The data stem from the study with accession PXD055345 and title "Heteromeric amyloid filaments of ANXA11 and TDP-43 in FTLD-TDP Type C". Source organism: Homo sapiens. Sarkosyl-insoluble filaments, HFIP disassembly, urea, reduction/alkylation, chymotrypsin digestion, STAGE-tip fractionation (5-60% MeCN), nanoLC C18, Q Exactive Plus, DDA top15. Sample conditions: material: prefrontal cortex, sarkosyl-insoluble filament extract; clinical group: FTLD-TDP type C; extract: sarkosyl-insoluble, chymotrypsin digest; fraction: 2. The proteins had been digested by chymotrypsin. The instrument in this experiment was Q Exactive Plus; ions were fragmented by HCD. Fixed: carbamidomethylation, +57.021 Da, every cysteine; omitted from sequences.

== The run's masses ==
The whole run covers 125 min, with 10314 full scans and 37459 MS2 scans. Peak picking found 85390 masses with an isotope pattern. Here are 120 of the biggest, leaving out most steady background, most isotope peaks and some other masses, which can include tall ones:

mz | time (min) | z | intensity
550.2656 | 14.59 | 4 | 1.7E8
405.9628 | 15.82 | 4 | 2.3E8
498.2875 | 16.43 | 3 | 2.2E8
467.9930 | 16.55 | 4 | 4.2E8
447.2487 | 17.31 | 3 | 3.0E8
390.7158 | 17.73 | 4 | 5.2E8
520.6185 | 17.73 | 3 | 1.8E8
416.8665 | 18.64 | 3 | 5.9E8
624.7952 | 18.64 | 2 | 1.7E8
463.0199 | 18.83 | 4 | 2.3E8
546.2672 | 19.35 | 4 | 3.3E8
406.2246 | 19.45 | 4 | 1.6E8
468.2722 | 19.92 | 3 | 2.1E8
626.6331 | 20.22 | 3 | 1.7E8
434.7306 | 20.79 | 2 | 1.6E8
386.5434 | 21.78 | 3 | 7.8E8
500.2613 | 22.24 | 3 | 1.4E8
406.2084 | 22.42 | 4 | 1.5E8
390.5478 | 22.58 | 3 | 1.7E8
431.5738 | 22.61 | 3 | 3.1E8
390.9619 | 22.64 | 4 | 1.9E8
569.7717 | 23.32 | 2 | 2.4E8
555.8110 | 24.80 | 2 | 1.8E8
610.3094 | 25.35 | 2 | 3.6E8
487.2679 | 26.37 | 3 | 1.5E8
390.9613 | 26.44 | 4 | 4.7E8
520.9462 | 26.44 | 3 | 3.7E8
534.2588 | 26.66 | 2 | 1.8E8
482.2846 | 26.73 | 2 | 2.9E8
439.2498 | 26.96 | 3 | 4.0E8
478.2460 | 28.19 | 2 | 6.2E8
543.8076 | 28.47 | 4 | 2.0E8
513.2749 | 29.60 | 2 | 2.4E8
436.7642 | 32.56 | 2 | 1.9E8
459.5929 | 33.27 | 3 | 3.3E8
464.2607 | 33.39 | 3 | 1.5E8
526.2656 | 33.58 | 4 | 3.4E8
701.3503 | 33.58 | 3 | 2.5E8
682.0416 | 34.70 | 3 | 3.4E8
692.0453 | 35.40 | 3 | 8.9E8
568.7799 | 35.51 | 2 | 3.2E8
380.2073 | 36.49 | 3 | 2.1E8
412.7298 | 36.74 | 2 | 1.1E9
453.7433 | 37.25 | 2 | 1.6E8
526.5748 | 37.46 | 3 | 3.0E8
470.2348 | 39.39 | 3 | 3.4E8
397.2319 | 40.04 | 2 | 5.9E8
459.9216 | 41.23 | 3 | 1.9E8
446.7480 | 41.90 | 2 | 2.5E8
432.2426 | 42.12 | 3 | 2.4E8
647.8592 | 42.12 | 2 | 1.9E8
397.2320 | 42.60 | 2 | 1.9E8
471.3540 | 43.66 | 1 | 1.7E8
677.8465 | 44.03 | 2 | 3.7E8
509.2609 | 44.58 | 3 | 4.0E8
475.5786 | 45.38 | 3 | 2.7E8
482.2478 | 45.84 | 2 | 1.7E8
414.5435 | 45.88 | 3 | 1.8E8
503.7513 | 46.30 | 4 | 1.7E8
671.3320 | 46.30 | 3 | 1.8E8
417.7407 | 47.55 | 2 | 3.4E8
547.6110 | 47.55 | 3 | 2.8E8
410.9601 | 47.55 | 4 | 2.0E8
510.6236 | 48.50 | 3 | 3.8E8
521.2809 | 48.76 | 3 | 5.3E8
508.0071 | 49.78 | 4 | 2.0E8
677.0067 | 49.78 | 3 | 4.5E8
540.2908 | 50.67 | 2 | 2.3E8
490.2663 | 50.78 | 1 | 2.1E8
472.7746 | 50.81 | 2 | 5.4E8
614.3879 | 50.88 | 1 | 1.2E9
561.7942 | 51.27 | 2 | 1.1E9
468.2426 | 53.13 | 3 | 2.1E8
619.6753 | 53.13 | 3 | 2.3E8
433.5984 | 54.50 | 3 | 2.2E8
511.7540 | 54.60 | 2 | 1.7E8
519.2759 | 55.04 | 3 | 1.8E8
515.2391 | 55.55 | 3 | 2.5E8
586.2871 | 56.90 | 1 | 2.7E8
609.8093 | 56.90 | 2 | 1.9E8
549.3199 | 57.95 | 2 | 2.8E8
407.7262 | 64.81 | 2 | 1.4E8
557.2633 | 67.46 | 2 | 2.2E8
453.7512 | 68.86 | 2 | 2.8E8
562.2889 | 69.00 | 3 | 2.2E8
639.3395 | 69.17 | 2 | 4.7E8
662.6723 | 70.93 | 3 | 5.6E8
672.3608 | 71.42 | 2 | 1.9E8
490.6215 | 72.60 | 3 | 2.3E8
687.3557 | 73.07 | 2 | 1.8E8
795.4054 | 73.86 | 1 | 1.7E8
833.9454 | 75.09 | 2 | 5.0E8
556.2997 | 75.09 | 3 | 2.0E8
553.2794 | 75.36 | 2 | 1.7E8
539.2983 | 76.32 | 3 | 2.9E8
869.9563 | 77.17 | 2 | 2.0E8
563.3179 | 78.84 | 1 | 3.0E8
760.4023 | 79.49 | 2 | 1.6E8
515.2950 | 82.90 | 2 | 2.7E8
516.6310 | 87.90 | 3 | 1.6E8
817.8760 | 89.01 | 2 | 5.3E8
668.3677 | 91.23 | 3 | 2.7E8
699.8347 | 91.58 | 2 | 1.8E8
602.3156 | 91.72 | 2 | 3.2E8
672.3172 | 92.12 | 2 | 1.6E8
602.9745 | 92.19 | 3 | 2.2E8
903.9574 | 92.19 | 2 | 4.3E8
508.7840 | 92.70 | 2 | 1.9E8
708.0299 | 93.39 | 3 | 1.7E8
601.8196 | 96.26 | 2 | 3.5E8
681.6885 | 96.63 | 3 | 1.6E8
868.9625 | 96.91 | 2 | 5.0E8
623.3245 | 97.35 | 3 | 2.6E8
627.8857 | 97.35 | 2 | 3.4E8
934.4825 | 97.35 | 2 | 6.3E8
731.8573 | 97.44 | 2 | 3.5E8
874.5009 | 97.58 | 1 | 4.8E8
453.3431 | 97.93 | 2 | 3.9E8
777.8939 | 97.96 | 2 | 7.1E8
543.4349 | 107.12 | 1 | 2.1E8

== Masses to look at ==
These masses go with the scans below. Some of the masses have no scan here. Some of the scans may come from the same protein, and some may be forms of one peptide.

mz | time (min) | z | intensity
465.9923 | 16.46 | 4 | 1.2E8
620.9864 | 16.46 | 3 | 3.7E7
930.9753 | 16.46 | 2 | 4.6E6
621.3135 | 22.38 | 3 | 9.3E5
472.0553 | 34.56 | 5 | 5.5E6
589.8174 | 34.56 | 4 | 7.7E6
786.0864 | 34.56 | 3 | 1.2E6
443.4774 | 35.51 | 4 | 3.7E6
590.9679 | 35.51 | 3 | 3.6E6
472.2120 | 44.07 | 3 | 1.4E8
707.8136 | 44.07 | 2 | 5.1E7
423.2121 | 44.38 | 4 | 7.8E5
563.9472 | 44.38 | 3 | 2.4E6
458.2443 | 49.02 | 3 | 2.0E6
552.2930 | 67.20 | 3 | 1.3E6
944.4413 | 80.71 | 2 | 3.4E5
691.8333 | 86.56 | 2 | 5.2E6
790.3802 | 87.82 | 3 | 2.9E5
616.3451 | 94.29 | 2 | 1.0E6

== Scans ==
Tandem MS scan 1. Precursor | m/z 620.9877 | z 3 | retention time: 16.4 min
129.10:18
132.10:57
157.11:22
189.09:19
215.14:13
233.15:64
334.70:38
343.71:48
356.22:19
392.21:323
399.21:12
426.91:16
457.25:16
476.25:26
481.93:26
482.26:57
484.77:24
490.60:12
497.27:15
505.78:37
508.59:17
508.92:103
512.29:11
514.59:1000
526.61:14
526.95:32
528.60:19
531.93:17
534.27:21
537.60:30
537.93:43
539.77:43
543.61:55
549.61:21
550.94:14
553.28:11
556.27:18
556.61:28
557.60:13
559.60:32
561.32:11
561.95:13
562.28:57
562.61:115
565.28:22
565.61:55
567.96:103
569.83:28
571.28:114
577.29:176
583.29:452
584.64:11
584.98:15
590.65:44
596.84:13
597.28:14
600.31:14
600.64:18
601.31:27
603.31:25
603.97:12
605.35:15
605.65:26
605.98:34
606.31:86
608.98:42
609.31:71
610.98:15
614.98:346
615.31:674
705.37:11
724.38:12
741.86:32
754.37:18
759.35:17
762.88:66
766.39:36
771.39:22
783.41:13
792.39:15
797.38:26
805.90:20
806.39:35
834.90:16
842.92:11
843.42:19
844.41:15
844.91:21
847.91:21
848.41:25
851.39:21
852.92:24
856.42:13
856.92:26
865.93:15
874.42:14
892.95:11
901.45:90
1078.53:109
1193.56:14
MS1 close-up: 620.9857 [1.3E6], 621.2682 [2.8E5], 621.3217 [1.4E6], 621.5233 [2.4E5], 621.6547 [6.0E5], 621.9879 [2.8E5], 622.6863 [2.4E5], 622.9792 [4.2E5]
Best hit: RNQIRDARKACGDSTL
Estimated confidence: 0.99
From: Guanine nucleotide-binding protein G(I)/G(S)/G(T) subunit beta-2 (GNB2, P62879)
Peaks accounted for:
mz,ion
615.31,precursor-NH3+++
614.98,precursor-H2O+++
392.21,b6++
1078.53,y10
762.88,b13-NH3++
233.15,y2
132.10,y1
539.77,y10++
334.70,b5++
505.78,b8++
766.39,b6-NH3
806.39,b14-NH3++
569.83,b9++
856.92,b15-NH3++
852.92,y15++
771.39,b13++
844.91,y15-NH3++ iso1
851.39,y8
805.90,b14-H2O++
844.41,y15-NH3++
497.27,b8-NH3++
605.35,b10++
597.28,y11++
1193.56,y11
596.84,b10-NH3++
856.42,b15-H2O++
783.41,b6
215.14,y2-H2O
399.21,b3
705.37,b12-NH3++
561.32,b9-NH3++
512.29,b4

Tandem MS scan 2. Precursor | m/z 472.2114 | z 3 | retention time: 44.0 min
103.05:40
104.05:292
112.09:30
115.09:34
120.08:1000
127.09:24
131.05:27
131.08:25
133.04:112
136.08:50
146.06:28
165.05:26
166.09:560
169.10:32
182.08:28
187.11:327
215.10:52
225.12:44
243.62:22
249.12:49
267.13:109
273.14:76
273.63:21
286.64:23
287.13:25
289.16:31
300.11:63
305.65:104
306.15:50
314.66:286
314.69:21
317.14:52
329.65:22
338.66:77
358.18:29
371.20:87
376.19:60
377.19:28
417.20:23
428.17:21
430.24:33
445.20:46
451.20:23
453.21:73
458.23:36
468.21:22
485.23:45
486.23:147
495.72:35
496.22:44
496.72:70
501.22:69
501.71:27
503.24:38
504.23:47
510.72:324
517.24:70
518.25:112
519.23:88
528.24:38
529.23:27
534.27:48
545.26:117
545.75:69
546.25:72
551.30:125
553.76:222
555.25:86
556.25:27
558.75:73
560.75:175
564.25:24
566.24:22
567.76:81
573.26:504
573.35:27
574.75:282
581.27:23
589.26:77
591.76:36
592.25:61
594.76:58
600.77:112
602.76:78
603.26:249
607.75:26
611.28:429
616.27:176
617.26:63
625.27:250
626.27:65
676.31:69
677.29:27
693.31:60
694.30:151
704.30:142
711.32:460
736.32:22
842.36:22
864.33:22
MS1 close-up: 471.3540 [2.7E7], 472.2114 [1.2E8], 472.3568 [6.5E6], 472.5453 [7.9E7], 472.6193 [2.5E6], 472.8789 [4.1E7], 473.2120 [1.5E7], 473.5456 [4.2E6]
Best hit: DVRDSMCRQTF
Estimated confidence: 0.99
From: Guanine nucleotide-binding protein G(I)/G(S)/G(T) subunit beta-2 (GNB2, P62879)
Peaks accounted for:
mz,ion
120.08,Imm-F
166.09,y1
573.26,b5
711.32,y5
187.11,a2
510.72,b8++
104.05,Imm-M
574.75,b9++
625.27,b10++
616.27,b10-H2O++
694.30,y5-NH3
486.23,b4
704.30,b6
551.30,y4
545.26,a5
133.04,Imm-C(cam)
600.77,y9++
267.13,y2
371.20,b3
555.25,b5-H2O
546.25,CRQT internal
676.31,a6
592.25,y9-NH3++
693.31,y5-H2O
215.10,b2
317.14,CR internal
249.12,y2-H2O
534.27,y4-NH3
445.20,CRQ internal
458.23,a4
591.76,y9-H2O++
112.09,Imm-R-NH3
287.13,b5++
842.36,y6
566.24,b9-NH3++
243.62,b4++
864.33,b7

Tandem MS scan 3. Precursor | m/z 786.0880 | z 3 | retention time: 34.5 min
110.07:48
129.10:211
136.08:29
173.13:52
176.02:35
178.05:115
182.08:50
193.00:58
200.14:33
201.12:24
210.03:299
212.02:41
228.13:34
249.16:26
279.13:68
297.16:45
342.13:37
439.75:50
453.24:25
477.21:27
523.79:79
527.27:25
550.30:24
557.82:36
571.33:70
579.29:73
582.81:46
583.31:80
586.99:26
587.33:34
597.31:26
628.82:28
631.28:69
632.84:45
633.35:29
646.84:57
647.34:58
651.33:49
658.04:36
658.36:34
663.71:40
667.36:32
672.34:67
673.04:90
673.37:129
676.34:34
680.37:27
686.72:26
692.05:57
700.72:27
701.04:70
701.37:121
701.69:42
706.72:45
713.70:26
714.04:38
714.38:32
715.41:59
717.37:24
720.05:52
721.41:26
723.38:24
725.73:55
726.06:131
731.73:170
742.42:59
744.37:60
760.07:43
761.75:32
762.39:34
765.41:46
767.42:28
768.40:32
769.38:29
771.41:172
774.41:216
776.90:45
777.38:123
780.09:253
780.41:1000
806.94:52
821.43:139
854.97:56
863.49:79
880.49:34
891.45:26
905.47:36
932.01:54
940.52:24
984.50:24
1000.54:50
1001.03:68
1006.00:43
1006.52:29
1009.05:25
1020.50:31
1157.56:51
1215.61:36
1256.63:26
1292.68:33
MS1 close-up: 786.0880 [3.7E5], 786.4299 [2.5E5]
Best hit: SLKTREGNVRVSRELPGHTGY
Estimated confidence: 0.90
From: Guanine nucleotide-binding protein G(I)/G(S)/G(T) subunit beta-2 (GNB2, P62879)
Peaks accounted for:
mz,ion
780.41,precursor-NH3+++
780.09,precursor-H2O+++
821.43,y15++
863.49,b15++
571.33,b10++
631.28,y6
1001.03,b18-NH3++ iso1
744.37,y7
742.42,b13++
715.41,b6
854.97,b15-NH3++
932.01,b17-NH3++
806.94,b14++
173.13,a2
182.08,y1
1000.54,b18-NH3++
110.07,Imm-H
1006.00,y18-NH3++
1215.61,y11
136.08,Imm-Y
477.21,y4
1009.05,b18++
201.12,b2
940.52,b17++

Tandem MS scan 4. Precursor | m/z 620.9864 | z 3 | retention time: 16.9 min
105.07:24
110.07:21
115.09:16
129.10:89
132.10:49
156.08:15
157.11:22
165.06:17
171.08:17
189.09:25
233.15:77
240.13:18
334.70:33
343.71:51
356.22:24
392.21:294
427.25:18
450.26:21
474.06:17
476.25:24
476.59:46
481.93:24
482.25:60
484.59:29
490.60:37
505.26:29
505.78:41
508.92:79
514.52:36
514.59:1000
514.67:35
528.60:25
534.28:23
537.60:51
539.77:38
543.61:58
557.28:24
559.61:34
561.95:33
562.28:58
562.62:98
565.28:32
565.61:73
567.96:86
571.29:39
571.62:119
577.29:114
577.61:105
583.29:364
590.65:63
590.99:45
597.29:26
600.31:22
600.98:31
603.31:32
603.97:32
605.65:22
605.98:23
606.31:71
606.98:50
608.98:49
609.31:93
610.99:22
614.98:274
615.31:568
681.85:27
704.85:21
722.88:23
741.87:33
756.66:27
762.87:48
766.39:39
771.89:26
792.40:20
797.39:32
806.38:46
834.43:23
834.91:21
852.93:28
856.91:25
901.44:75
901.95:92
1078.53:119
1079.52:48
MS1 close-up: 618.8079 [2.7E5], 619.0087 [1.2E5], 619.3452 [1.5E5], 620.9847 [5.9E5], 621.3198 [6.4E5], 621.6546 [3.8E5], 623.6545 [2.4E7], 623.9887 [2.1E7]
The same precursor as scan 1. The peaks in common include scan 1's b6++, b8++, y1, y2, y10, y10++, y11++ and y15++.
Best hit: RNQIRDARKACGDSTL
Estimated confidence: 0.90
From: Guanine nucleotide-binding protein G(I)/G(S)/G(T) subunit beta-2 (GNB2, P62879)
Peaks accounted for:
mz,ion
615.31,precursor-NH3+++
392.21,b6++
614.98,precursor-H2O+++
1078.53,y10
233.15,y2
132.10,y1
762.87,b13-NH3++
806.38,b14-NH3++
505.78,b8++
766.39,b6-NH3
539.77,y10++
334.70,b5++
852.93,y15++
597.29,y11++
856.91,b15-NH3++
722.88,y13-H2O++

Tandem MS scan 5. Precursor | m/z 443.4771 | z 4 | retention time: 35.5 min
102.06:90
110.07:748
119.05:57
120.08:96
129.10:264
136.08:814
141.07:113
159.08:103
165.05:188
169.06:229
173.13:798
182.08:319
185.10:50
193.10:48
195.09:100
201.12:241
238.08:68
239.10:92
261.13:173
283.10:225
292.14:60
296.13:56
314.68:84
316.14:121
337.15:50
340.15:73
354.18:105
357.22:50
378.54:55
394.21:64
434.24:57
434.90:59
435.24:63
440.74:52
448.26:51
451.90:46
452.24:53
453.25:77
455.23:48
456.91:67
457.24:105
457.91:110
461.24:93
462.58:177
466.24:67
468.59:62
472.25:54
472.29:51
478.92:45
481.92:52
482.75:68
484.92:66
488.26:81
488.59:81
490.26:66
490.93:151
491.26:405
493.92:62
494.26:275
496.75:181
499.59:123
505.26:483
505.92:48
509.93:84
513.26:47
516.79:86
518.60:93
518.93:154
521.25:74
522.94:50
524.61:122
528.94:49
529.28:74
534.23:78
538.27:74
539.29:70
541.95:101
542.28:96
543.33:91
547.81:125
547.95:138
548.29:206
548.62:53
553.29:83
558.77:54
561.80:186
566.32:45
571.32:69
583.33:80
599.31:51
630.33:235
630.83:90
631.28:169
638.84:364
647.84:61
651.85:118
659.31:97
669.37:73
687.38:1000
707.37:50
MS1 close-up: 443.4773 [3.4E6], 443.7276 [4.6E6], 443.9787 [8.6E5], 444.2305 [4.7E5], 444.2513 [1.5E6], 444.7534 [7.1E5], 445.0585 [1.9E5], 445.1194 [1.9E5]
Compared with scan 3, the neutral mass is about 585.36 Da lighter. Recurring here: that scan's y1 and y6. Shifted by that mass, divided by the ion's charge: scan 3's b17++ to 647.84 (b12++ here).
Best hit: EGNVRVSRELPGHTGY
Estimated confidence: 0.99
From: Guanine nucleotide-binding protein G(I)/G(S)/G(T) subunit beta-2 (GNB2, P62879) (or a close relative)
Peaks accounted for:
mz,ion
136.08,Imm-Y
110.07,Imm-H
505.26,b9-H2O++
638.84,b12-H2O++
182.08,y1
169.06,b2-H2O
283.10,b3-H2O
561.80,b10-H2O++
631.28,y6
490.93,y13+++
547.95,y15+++
316.14,y6++
457.91,y12+++
159.08,a2
239.10,y2
102.06,a1
534.23,y5
529.28,y14+++ iso1
538.27,b5-H2O
340.15,y3
647.84,b12++
292.14,PGH internal
296.13,GHT internal
558.77,y10++
440.74,b8-H2O++
599.31,y11-H2O++
707.37,b13-H2O++
528.94,y14+++

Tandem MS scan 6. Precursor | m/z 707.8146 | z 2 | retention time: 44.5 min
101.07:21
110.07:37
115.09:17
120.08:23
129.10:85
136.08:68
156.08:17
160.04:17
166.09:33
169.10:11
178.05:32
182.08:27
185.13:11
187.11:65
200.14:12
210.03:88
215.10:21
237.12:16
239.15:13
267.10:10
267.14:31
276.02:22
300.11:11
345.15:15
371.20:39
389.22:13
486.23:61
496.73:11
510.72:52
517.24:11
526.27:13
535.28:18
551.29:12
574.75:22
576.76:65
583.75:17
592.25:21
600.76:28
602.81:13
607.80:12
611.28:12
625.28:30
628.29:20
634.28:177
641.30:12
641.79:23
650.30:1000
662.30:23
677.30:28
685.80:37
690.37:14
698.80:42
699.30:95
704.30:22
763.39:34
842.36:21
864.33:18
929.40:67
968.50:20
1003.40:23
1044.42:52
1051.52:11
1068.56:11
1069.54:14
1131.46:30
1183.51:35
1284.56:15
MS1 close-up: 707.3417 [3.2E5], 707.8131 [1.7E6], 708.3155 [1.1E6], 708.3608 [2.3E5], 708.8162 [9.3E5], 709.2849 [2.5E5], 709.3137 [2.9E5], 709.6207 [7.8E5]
The same neutral mass as scan 2, at another charge and at about the same time. Shared peaks include scan 2's b8++, b9++, b10++, y1, y2, y4, y6 and y9++.
Best hit: DVRDSMCRQTF
Estimated confidence: 0.99
From: Guanine nucleotide-binding protein G(I)/G(S)/G(T) subunit beta-2 (GNB2, P62879)
Peaks accounted for:
mz,ion
650.30,y10++
699.30,precursor-NH3++
929.40,y7
187.11,a2
486.23,b4
510.72,b8++
1044.42,y8
698.80,precursor-H2O++
371.20,b3
1183.51,y9-NH3
166.09,y1
267.14,y2
1131.46,b9-NH3
625.28,b10++
600.76,y9++
1003.40,b8-NH3
120.08,Imm-F
641.79,y10-NH3++
574.75,b9++
704.30,b6
592.25,y9-NH3++
215.10,b2
842.36,y6
101.07,Imm-Q
864.33,b7
551.29,y4
641.30,y10-H2O++

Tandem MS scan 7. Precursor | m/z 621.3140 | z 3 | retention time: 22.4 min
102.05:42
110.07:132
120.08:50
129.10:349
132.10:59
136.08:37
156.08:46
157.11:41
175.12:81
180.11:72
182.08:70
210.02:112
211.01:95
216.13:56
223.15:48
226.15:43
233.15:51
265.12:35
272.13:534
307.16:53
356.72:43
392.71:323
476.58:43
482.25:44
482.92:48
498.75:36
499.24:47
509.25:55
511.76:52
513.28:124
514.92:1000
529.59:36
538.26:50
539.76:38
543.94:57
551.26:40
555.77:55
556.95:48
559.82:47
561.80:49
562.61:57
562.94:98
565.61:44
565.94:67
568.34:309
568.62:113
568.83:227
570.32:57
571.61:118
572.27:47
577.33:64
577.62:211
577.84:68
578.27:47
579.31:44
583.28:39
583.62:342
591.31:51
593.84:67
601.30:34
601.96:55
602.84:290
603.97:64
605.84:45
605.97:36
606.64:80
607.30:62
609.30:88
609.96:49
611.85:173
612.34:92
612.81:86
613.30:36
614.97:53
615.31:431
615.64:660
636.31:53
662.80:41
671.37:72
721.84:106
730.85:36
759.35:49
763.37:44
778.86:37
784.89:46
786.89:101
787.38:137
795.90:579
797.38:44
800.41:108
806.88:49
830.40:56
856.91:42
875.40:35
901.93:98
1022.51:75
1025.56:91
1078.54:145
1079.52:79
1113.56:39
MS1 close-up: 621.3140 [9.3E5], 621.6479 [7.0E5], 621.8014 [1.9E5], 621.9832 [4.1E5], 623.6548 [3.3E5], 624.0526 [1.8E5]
Compared with scan 1, this peptide measures about 0.98 Da heavier. Shared peaks include that scan's y1, y2, y10 and y10++. Moved by the same mass, divided by the ion's charge: scan 1's b4 to 513.28, b6++ to 392.71, b9++ to 570.32, b10++ to 605.84.
Best hit: RN[Deamidated]QIRDARKACGDSTL
Estimated confidence: 0.80
From: Guanine nucleotide-binding protein G(I)/G(S)/G(T) subunit beta-2 (GNB2, P62879), if the peptide is right
Peaks accounted for:
mz,ion
615.64,precursor-NH3+++
795.90,y14++
272.13,b2
615.31,precursor-H2O+++
392.71,b6++
1078.54,y10
787.38,y14-NH3++
513.28,b4
786.89,y14-H2O++
132.10,y1
570.32,b9++
233.15,y2
806.88,b14-NH3++
561.80,b9-NH3++
605.84,b10++
763.37,b13-NH3++
856.91,b15-H2O++
539.76,y10++

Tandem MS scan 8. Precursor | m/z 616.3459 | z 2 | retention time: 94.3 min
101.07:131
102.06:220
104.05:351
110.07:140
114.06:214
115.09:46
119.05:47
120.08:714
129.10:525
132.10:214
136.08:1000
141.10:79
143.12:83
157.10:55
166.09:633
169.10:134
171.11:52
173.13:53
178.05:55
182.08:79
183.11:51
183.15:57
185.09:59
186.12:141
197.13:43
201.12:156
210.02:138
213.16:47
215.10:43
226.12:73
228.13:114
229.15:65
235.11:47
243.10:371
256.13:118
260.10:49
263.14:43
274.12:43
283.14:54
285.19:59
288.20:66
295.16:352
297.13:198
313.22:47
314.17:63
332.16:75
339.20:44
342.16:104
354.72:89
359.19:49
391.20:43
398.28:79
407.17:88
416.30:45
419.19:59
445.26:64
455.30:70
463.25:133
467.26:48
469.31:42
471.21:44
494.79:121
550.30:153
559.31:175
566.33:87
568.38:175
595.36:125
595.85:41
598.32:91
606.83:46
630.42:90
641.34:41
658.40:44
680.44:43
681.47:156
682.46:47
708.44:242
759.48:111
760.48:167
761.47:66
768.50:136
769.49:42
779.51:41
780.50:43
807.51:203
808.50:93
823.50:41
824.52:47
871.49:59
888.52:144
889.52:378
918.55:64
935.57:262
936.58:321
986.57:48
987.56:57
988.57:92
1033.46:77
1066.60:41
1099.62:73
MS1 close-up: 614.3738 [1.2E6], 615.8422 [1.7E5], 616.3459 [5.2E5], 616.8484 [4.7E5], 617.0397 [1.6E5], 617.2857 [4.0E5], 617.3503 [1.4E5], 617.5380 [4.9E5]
Best hit: KLAGPQLVQMF
Estimated confidence: 0.99
From: 26S proteasome regulatory subunit 6A (PSMC3, P17980)
Peaks accounted for:
mz,ion
120.08,Imm-F
166.09,y1
104.05,Imm-M
935.57,b9
708.44,b7
807.51,b8
297.13,y2
101.07,Imm-Q
595.36,b6
354.72,b7++
407.17,y3-H2O
566.33,PQLVQ internal
226.12,AGP internal
918.55,b9-NH3
283.14,GPQ internal
313.22,b3
339.20,PQL internal
680.44,a7
1066.60,b10
Another precursor seems to contribute: VGKLGLISPAYL, charge 2, m/z 615.88; its peaks: y1 132.10, b2 157.10, b3 285.19, y2 295.16, b4 398.28, b5 455.30, y4 463.25, b6 568.38, b7 681.47, b8 768.50, b10 936.58

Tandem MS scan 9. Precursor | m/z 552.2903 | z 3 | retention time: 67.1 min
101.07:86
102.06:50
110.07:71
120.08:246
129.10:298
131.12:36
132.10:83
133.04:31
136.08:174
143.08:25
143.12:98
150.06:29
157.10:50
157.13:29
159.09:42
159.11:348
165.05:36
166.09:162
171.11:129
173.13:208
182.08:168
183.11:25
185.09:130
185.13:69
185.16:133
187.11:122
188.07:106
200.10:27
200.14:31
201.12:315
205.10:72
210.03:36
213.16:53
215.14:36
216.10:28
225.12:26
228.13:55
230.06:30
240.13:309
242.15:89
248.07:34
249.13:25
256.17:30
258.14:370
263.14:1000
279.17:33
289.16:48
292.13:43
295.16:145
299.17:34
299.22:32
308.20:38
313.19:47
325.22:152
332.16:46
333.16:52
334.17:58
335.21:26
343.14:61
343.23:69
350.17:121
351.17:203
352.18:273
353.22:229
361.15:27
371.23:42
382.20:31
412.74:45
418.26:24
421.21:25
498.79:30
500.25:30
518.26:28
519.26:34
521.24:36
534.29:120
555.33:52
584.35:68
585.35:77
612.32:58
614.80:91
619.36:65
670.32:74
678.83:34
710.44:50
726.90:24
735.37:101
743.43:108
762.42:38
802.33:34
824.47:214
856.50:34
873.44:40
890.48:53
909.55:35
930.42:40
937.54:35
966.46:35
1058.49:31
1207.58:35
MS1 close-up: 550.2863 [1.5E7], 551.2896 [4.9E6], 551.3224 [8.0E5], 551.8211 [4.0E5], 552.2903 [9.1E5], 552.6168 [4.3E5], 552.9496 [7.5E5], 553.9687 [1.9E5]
Best hit: no peptide assigned

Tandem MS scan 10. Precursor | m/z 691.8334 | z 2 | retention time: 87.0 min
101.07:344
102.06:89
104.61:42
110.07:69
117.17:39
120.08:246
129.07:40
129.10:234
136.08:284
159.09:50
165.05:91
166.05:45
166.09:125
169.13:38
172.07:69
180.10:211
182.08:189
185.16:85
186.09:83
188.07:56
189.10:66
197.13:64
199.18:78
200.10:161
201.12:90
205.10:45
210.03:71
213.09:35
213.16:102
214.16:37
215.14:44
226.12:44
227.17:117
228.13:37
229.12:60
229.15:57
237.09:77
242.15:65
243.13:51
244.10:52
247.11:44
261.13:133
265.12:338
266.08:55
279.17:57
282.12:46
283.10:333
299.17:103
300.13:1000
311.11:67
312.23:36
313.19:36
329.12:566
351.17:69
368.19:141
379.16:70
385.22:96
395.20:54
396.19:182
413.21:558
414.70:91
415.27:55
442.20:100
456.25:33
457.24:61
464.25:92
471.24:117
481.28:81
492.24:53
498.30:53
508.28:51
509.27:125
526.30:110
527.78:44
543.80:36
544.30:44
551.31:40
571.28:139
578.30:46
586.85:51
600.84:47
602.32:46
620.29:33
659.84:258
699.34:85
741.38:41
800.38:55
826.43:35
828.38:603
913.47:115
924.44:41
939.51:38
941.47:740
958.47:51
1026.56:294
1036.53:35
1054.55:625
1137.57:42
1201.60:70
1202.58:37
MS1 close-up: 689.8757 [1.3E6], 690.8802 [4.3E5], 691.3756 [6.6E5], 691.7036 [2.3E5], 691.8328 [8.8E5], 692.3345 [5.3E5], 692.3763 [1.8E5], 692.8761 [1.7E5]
Best hit: DLRADQELLM[Oxidation]Y
Estimated confidence: 0.99
From: Guanine nucleotide-binding protein G(I)/G(S)/G(T) subunit beta-2 (GNB2, P62879)
Peaks accounted for:
mz,ion
941.47,b8
1054.55,b9
828.38,b7
329.12,y2
101.07,Imm-Q
265.12,y2-CH4SO
1026.56,a9
136.08,Imm-Y
659.84,precursor-CH4SO++
182.08,y1
368.19,b3-NH3
571.28,b5
471.24,b8++
913.47,a8
442.20,y3
385.22,b3
414.70,b7++
201.12,a2
102.06,Imm-E
699.34,b6
311.11,y2-H2O
229.12,b2
800.38,a7
527.78,b9++
924.44,b8-NH3
1036.53,b9-H2O
456.25,b4

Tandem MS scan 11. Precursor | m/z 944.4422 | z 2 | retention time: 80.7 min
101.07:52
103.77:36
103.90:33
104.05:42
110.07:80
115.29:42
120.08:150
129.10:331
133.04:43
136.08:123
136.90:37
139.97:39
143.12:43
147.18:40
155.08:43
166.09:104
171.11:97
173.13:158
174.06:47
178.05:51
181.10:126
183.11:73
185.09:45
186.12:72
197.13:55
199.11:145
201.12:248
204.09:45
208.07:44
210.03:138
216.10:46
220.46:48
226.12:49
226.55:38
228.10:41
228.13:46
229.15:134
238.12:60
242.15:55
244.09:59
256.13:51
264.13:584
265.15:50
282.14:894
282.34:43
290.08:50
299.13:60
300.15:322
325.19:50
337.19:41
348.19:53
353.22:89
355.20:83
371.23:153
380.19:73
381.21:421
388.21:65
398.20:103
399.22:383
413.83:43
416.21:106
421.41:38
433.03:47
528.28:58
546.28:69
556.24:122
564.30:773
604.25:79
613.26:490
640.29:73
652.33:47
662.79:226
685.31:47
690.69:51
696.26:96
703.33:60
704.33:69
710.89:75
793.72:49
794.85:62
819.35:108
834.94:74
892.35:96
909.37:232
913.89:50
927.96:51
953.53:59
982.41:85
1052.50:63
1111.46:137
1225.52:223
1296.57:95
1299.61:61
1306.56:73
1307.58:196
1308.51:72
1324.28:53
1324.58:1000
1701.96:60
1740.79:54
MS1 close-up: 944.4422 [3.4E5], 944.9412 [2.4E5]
Best hit: AGSTVKCDYENVPTTVF
Estimated confidence: 0.99
From: Thioredoxin reductase 1, cytoplasmic (TXNRD1, Q16881)
Peaks accounted for:
mz,ion
1324.58,b12
282.14,PTT-H2O internal
564.30,y5
613.26,b11++
399.22,VPTT internal
300.15,PTT internal
662.79,b12++
1225.52,b11
120.08,Imm-F
1111.46,b10
136.08,Imm-Y
556.24,b10++
819.35,b8
416.21,b5
166.09,y1
398.20,b5-H2O
982.41,b9
604.25,b11-H2O++
1306.56,b12-H2O
704.33,b7
1052.50,y9-NH3
299.13,b4-H2O
348.19,y3-H2O
101.07,a2
265.15,y2
216.10,b3
133.04,Imm-C(cam)

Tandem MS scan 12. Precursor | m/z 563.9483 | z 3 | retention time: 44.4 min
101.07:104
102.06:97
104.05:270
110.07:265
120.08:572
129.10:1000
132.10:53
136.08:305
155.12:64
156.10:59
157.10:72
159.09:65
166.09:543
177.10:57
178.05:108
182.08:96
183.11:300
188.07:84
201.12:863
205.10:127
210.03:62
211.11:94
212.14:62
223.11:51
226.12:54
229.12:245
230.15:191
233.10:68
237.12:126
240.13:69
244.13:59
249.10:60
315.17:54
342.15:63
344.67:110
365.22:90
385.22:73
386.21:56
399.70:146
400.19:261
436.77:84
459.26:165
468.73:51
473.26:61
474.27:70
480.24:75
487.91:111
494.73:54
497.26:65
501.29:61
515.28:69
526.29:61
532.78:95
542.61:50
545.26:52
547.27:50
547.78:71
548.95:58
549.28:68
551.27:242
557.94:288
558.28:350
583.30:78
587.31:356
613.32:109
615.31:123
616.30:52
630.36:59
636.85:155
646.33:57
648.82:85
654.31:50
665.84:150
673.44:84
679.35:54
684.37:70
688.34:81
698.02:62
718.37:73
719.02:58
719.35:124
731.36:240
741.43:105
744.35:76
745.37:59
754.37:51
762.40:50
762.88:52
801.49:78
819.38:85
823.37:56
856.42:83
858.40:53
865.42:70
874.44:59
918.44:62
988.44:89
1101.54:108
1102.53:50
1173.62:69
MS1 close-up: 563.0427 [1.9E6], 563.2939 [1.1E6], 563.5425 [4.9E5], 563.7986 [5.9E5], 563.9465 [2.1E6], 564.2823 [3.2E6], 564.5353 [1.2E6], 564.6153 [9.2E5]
Best hit: EVMTKLGDQHADKAF
Estimated confidence: 0.99
From: Amphiphysin (AMPH, P49418)
Peaks accounted for:
mz,ion
201.12,a2
120.08,Imm-F
166.09,y1
558.28,precursor-NH3+++
183.11,y3++
557.94,precursor-H2O+++
104.05,Imm-M
110.07,Imm-H
400.19,y7-NH3++
229.12,b2
551.27,y5
731.36,y13++
230.15,TK internal
665.84,y12++
399.70,y7-H2O++
205.10,MT-CO internal
237.12,y2
615.31,y11++
487.91,y13+++
344.67,y6++
1101.54,y10
101.07,Imm-Q
102.06,a1
211.11,b2-H2O
365.22,y3
988.44,y9
856.42,b8-H2O
688.34,y6
480.24,y4
474.27,MTKL internal
684.37,b6-H2O
233.10,MT internal
342.15,b3-H2O
212.14,TK-H2O internal
244.13,DK internal
874.44,b8
386.21,ADKA internal
494.73,y9++
315.17,ADK internal
762.88,b14++
754.37,b14-NH3++
654.31,b12-H2O++

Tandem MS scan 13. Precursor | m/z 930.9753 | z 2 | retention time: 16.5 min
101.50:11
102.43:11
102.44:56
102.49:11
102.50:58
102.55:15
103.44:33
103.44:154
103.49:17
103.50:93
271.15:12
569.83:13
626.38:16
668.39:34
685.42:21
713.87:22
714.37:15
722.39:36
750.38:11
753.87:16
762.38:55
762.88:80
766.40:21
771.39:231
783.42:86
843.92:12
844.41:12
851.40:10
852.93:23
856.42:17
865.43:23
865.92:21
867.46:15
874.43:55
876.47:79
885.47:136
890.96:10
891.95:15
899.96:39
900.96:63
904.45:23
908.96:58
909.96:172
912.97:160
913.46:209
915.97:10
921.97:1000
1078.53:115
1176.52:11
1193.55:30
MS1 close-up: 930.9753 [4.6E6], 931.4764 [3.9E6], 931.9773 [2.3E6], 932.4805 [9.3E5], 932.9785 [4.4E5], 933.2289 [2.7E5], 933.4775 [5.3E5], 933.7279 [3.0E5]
The same neutral mass as scan 1, in a different charge state and at about the same time. The peaks in common include scan 1's b6, b9++, b13++, y8, y10, y11 and y15++.
Best hit: RNQIRDARKACGDSTL
Estimated confidence: 0.99
From: Guanine nucleotide-binding protein G(I)/G(S)/G(T) subunit beta-2 (GNB2, P62879)
Peaks accounted for:
mz,ion
921.97,precursor-H2O++
771.39,b13++
1078.53,y10
783.42,b6
762.88,b13-NH3++
762.38,b13-H2O++
668.39,b5
1193.55,y11
852.93,y15++
865.43,b15++
713.87,b12++
766.40,b6-NH3
856.42,b15-H2O++
569.83,b9++
271.15,b2
843.92,y15-H2O++
844.41,y15-NH3++
1176.52,y11-NH3
851.40,y8

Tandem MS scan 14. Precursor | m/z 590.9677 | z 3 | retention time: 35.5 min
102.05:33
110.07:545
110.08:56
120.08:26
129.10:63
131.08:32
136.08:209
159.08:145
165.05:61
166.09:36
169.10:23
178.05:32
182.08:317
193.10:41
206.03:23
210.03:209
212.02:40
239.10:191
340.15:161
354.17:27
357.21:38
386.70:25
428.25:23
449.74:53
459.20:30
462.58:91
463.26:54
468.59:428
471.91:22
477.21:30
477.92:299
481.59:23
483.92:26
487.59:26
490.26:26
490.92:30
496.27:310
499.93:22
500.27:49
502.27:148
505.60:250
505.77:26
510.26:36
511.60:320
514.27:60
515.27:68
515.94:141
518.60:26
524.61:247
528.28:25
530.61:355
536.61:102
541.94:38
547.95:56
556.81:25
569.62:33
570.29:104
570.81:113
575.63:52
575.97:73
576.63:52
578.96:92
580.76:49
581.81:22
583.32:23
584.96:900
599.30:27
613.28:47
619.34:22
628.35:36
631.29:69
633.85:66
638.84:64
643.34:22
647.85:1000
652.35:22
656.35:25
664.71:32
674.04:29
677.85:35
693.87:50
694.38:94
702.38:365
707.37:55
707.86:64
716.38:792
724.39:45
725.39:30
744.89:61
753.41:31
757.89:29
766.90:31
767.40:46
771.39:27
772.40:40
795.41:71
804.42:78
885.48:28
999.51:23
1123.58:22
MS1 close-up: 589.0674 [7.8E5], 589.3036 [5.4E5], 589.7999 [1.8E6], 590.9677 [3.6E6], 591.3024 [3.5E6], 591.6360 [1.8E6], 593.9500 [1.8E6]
The same neutral mass as scan 5, at another charge and at about the same time. Shared peaks include that scan's b12++, y1, y2, y3, y6 and y15+++.
Best hit: EGNVRVSRELPGHTGY
Estimated confidence: 0.99
From: Guanine nucleotide-binding protein G(I)/G(S)/G(T) subunit beta-2 (GNB2, P62879) (or a close relative)
Peaks accounted for:
mz,ion
647.85,b12++
584.96,precursor-H2O+++
716.38,b13++
110.07,Imm-H
182.08,y1
136.08,Imm-Y
239.10,y2
340.15,y3
159.08,a2
570.81,b10++
795.41,b15++
631.29,y6
638.84,b12-H2O++
707.86,b13-NH3++
514.27,b9++
547.95,y15+++
707.37,b13-H2O++
449.74,b8++
613.28,y6-H2O
767.40,b14++ iso1
677.85,y12-NH3++
102.05,a1
766.90,b14++
477.21,y4
459.20,y4-H2O
757.89,b14-H2O++
599.30,y11-H2O++
619.34,b11++
1123.58,b10-NH3

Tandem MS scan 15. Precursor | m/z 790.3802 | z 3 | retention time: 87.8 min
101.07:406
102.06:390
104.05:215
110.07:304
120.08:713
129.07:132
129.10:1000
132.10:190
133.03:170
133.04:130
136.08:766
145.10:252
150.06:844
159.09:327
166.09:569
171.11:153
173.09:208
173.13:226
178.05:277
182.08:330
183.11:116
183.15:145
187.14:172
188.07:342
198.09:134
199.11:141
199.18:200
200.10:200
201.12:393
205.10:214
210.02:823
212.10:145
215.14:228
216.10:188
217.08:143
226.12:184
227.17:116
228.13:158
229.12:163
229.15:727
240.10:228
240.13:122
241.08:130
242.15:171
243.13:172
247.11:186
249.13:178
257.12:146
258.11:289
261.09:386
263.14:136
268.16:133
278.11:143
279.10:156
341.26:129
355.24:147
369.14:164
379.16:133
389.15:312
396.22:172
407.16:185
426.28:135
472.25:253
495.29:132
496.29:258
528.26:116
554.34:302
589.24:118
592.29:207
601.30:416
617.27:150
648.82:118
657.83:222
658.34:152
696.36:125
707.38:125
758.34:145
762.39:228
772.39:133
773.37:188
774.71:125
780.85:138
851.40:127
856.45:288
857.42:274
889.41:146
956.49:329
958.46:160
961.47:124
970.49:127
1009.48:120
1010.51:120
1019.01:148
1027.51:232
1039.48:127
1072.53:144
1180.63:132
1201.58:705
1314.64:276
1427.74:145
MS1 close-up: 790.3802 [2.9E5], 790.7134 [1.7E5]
Best hit: RVVAQSTNSEEIIEGEYNTVM
Estimated confidence: 0.99
From: Thioredoxin reductase 1, cytoplasmic (TXNRD1, Q16881)
Peaks accounted for:
mz,ion
150.06,y1
136.08,Imm-Y
120.08,b2-NH3++
1201.58,b11
601.30,b11++
101.07,Imm-Q
102.06,Imm-E
554.34,b5
856.45,b8
1314.64,b12
472.25,b9++
657.83,b12++
104.05,Imm-M
592.29,b11-H2O++
249.13,y2
355.24,b3
1427.74,b13
1072.53,b10
426.28,b4
379.16,YNT internal
648.82,b12-H2O++
528.26,b10-NH3++

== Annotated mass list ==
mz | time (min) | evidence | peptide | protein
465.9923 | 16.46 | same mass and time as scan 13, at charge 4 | RNQIRDARKACGDSTL | GNB2
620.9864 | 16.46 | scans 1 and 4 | RNQIRDARKACGDSTL | GNB2
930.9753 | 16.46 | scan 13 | RNQIRDARKACGDSTL | GNB2
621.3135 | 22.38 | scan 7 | RN[Deamidated]QIRDARKACGDSTL (uncertain) | GNB2, if the peptide is right
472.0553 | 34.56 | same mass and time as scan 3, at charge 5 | SLKTREGNVRVSRELPGHTGY | GNB2
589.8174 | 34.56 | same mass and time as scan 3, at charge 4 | SLKTREGNVRVSRELPGHTGY | GNB2
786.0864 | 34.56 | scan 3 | SLKTREGNVRVSRELPGHTGY | GNB2
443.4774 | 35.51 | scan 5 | EGNVRVSRELPGHTGY | GNB2 (or a close relative)
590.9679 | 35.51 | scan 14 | EGNVRVSRELPGHTGY | GNB2 (or a close relative)
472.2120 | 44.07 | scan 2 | DVRDSMCRQTF | GNB2
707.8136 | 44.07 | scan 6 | DVRDSMCRQTF | GNB2
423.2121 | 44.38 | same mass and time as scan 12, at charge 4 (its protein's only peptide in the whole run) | EVMTKLGDQHADKAF | AMPH (rests on one peptide)
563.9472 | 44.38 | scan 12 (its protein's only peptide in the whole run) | EVMTKLGDQHADKAF | AMPH (rests on one peptide)
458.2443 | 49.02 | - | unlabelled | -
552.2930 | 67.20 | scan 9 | unlabelled | -
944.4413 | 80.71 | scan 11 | AGSTVKCDYENVPTTVF | TXNRD1
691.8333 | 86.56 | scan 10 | DLRADQELLM[Oxidation]Y | GNB2
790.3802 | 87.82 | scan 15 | RVVAQSTNSEEIIEGEYNTVM | TXNRD1
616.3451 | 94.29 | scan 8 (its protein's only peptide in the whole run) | KLAGPQLVQMF | PSMC3 (rests on one peptide)

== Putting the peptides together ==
- Scans 1, 2, 3, 4, 5, 6, 10, 13 and 14: 5 peptides of Guanine nucleotide-binding protein G(I)/G(S)/G(T) subunit beta-2 (GNB2, P62879). These scans cover residues 15-30, 125-145, 212-222 and 254-264 of its 340 residues. 1 of the peptides could also come from a close relative. Scan 7 may belong here too.
- Scans 11 and 15: 2 peptides of Thioredoxin reductase 1, cytoplasmic (TXNRD1, Q16881). These scans cover residues 418-438 and 509-525 of its 649 residues.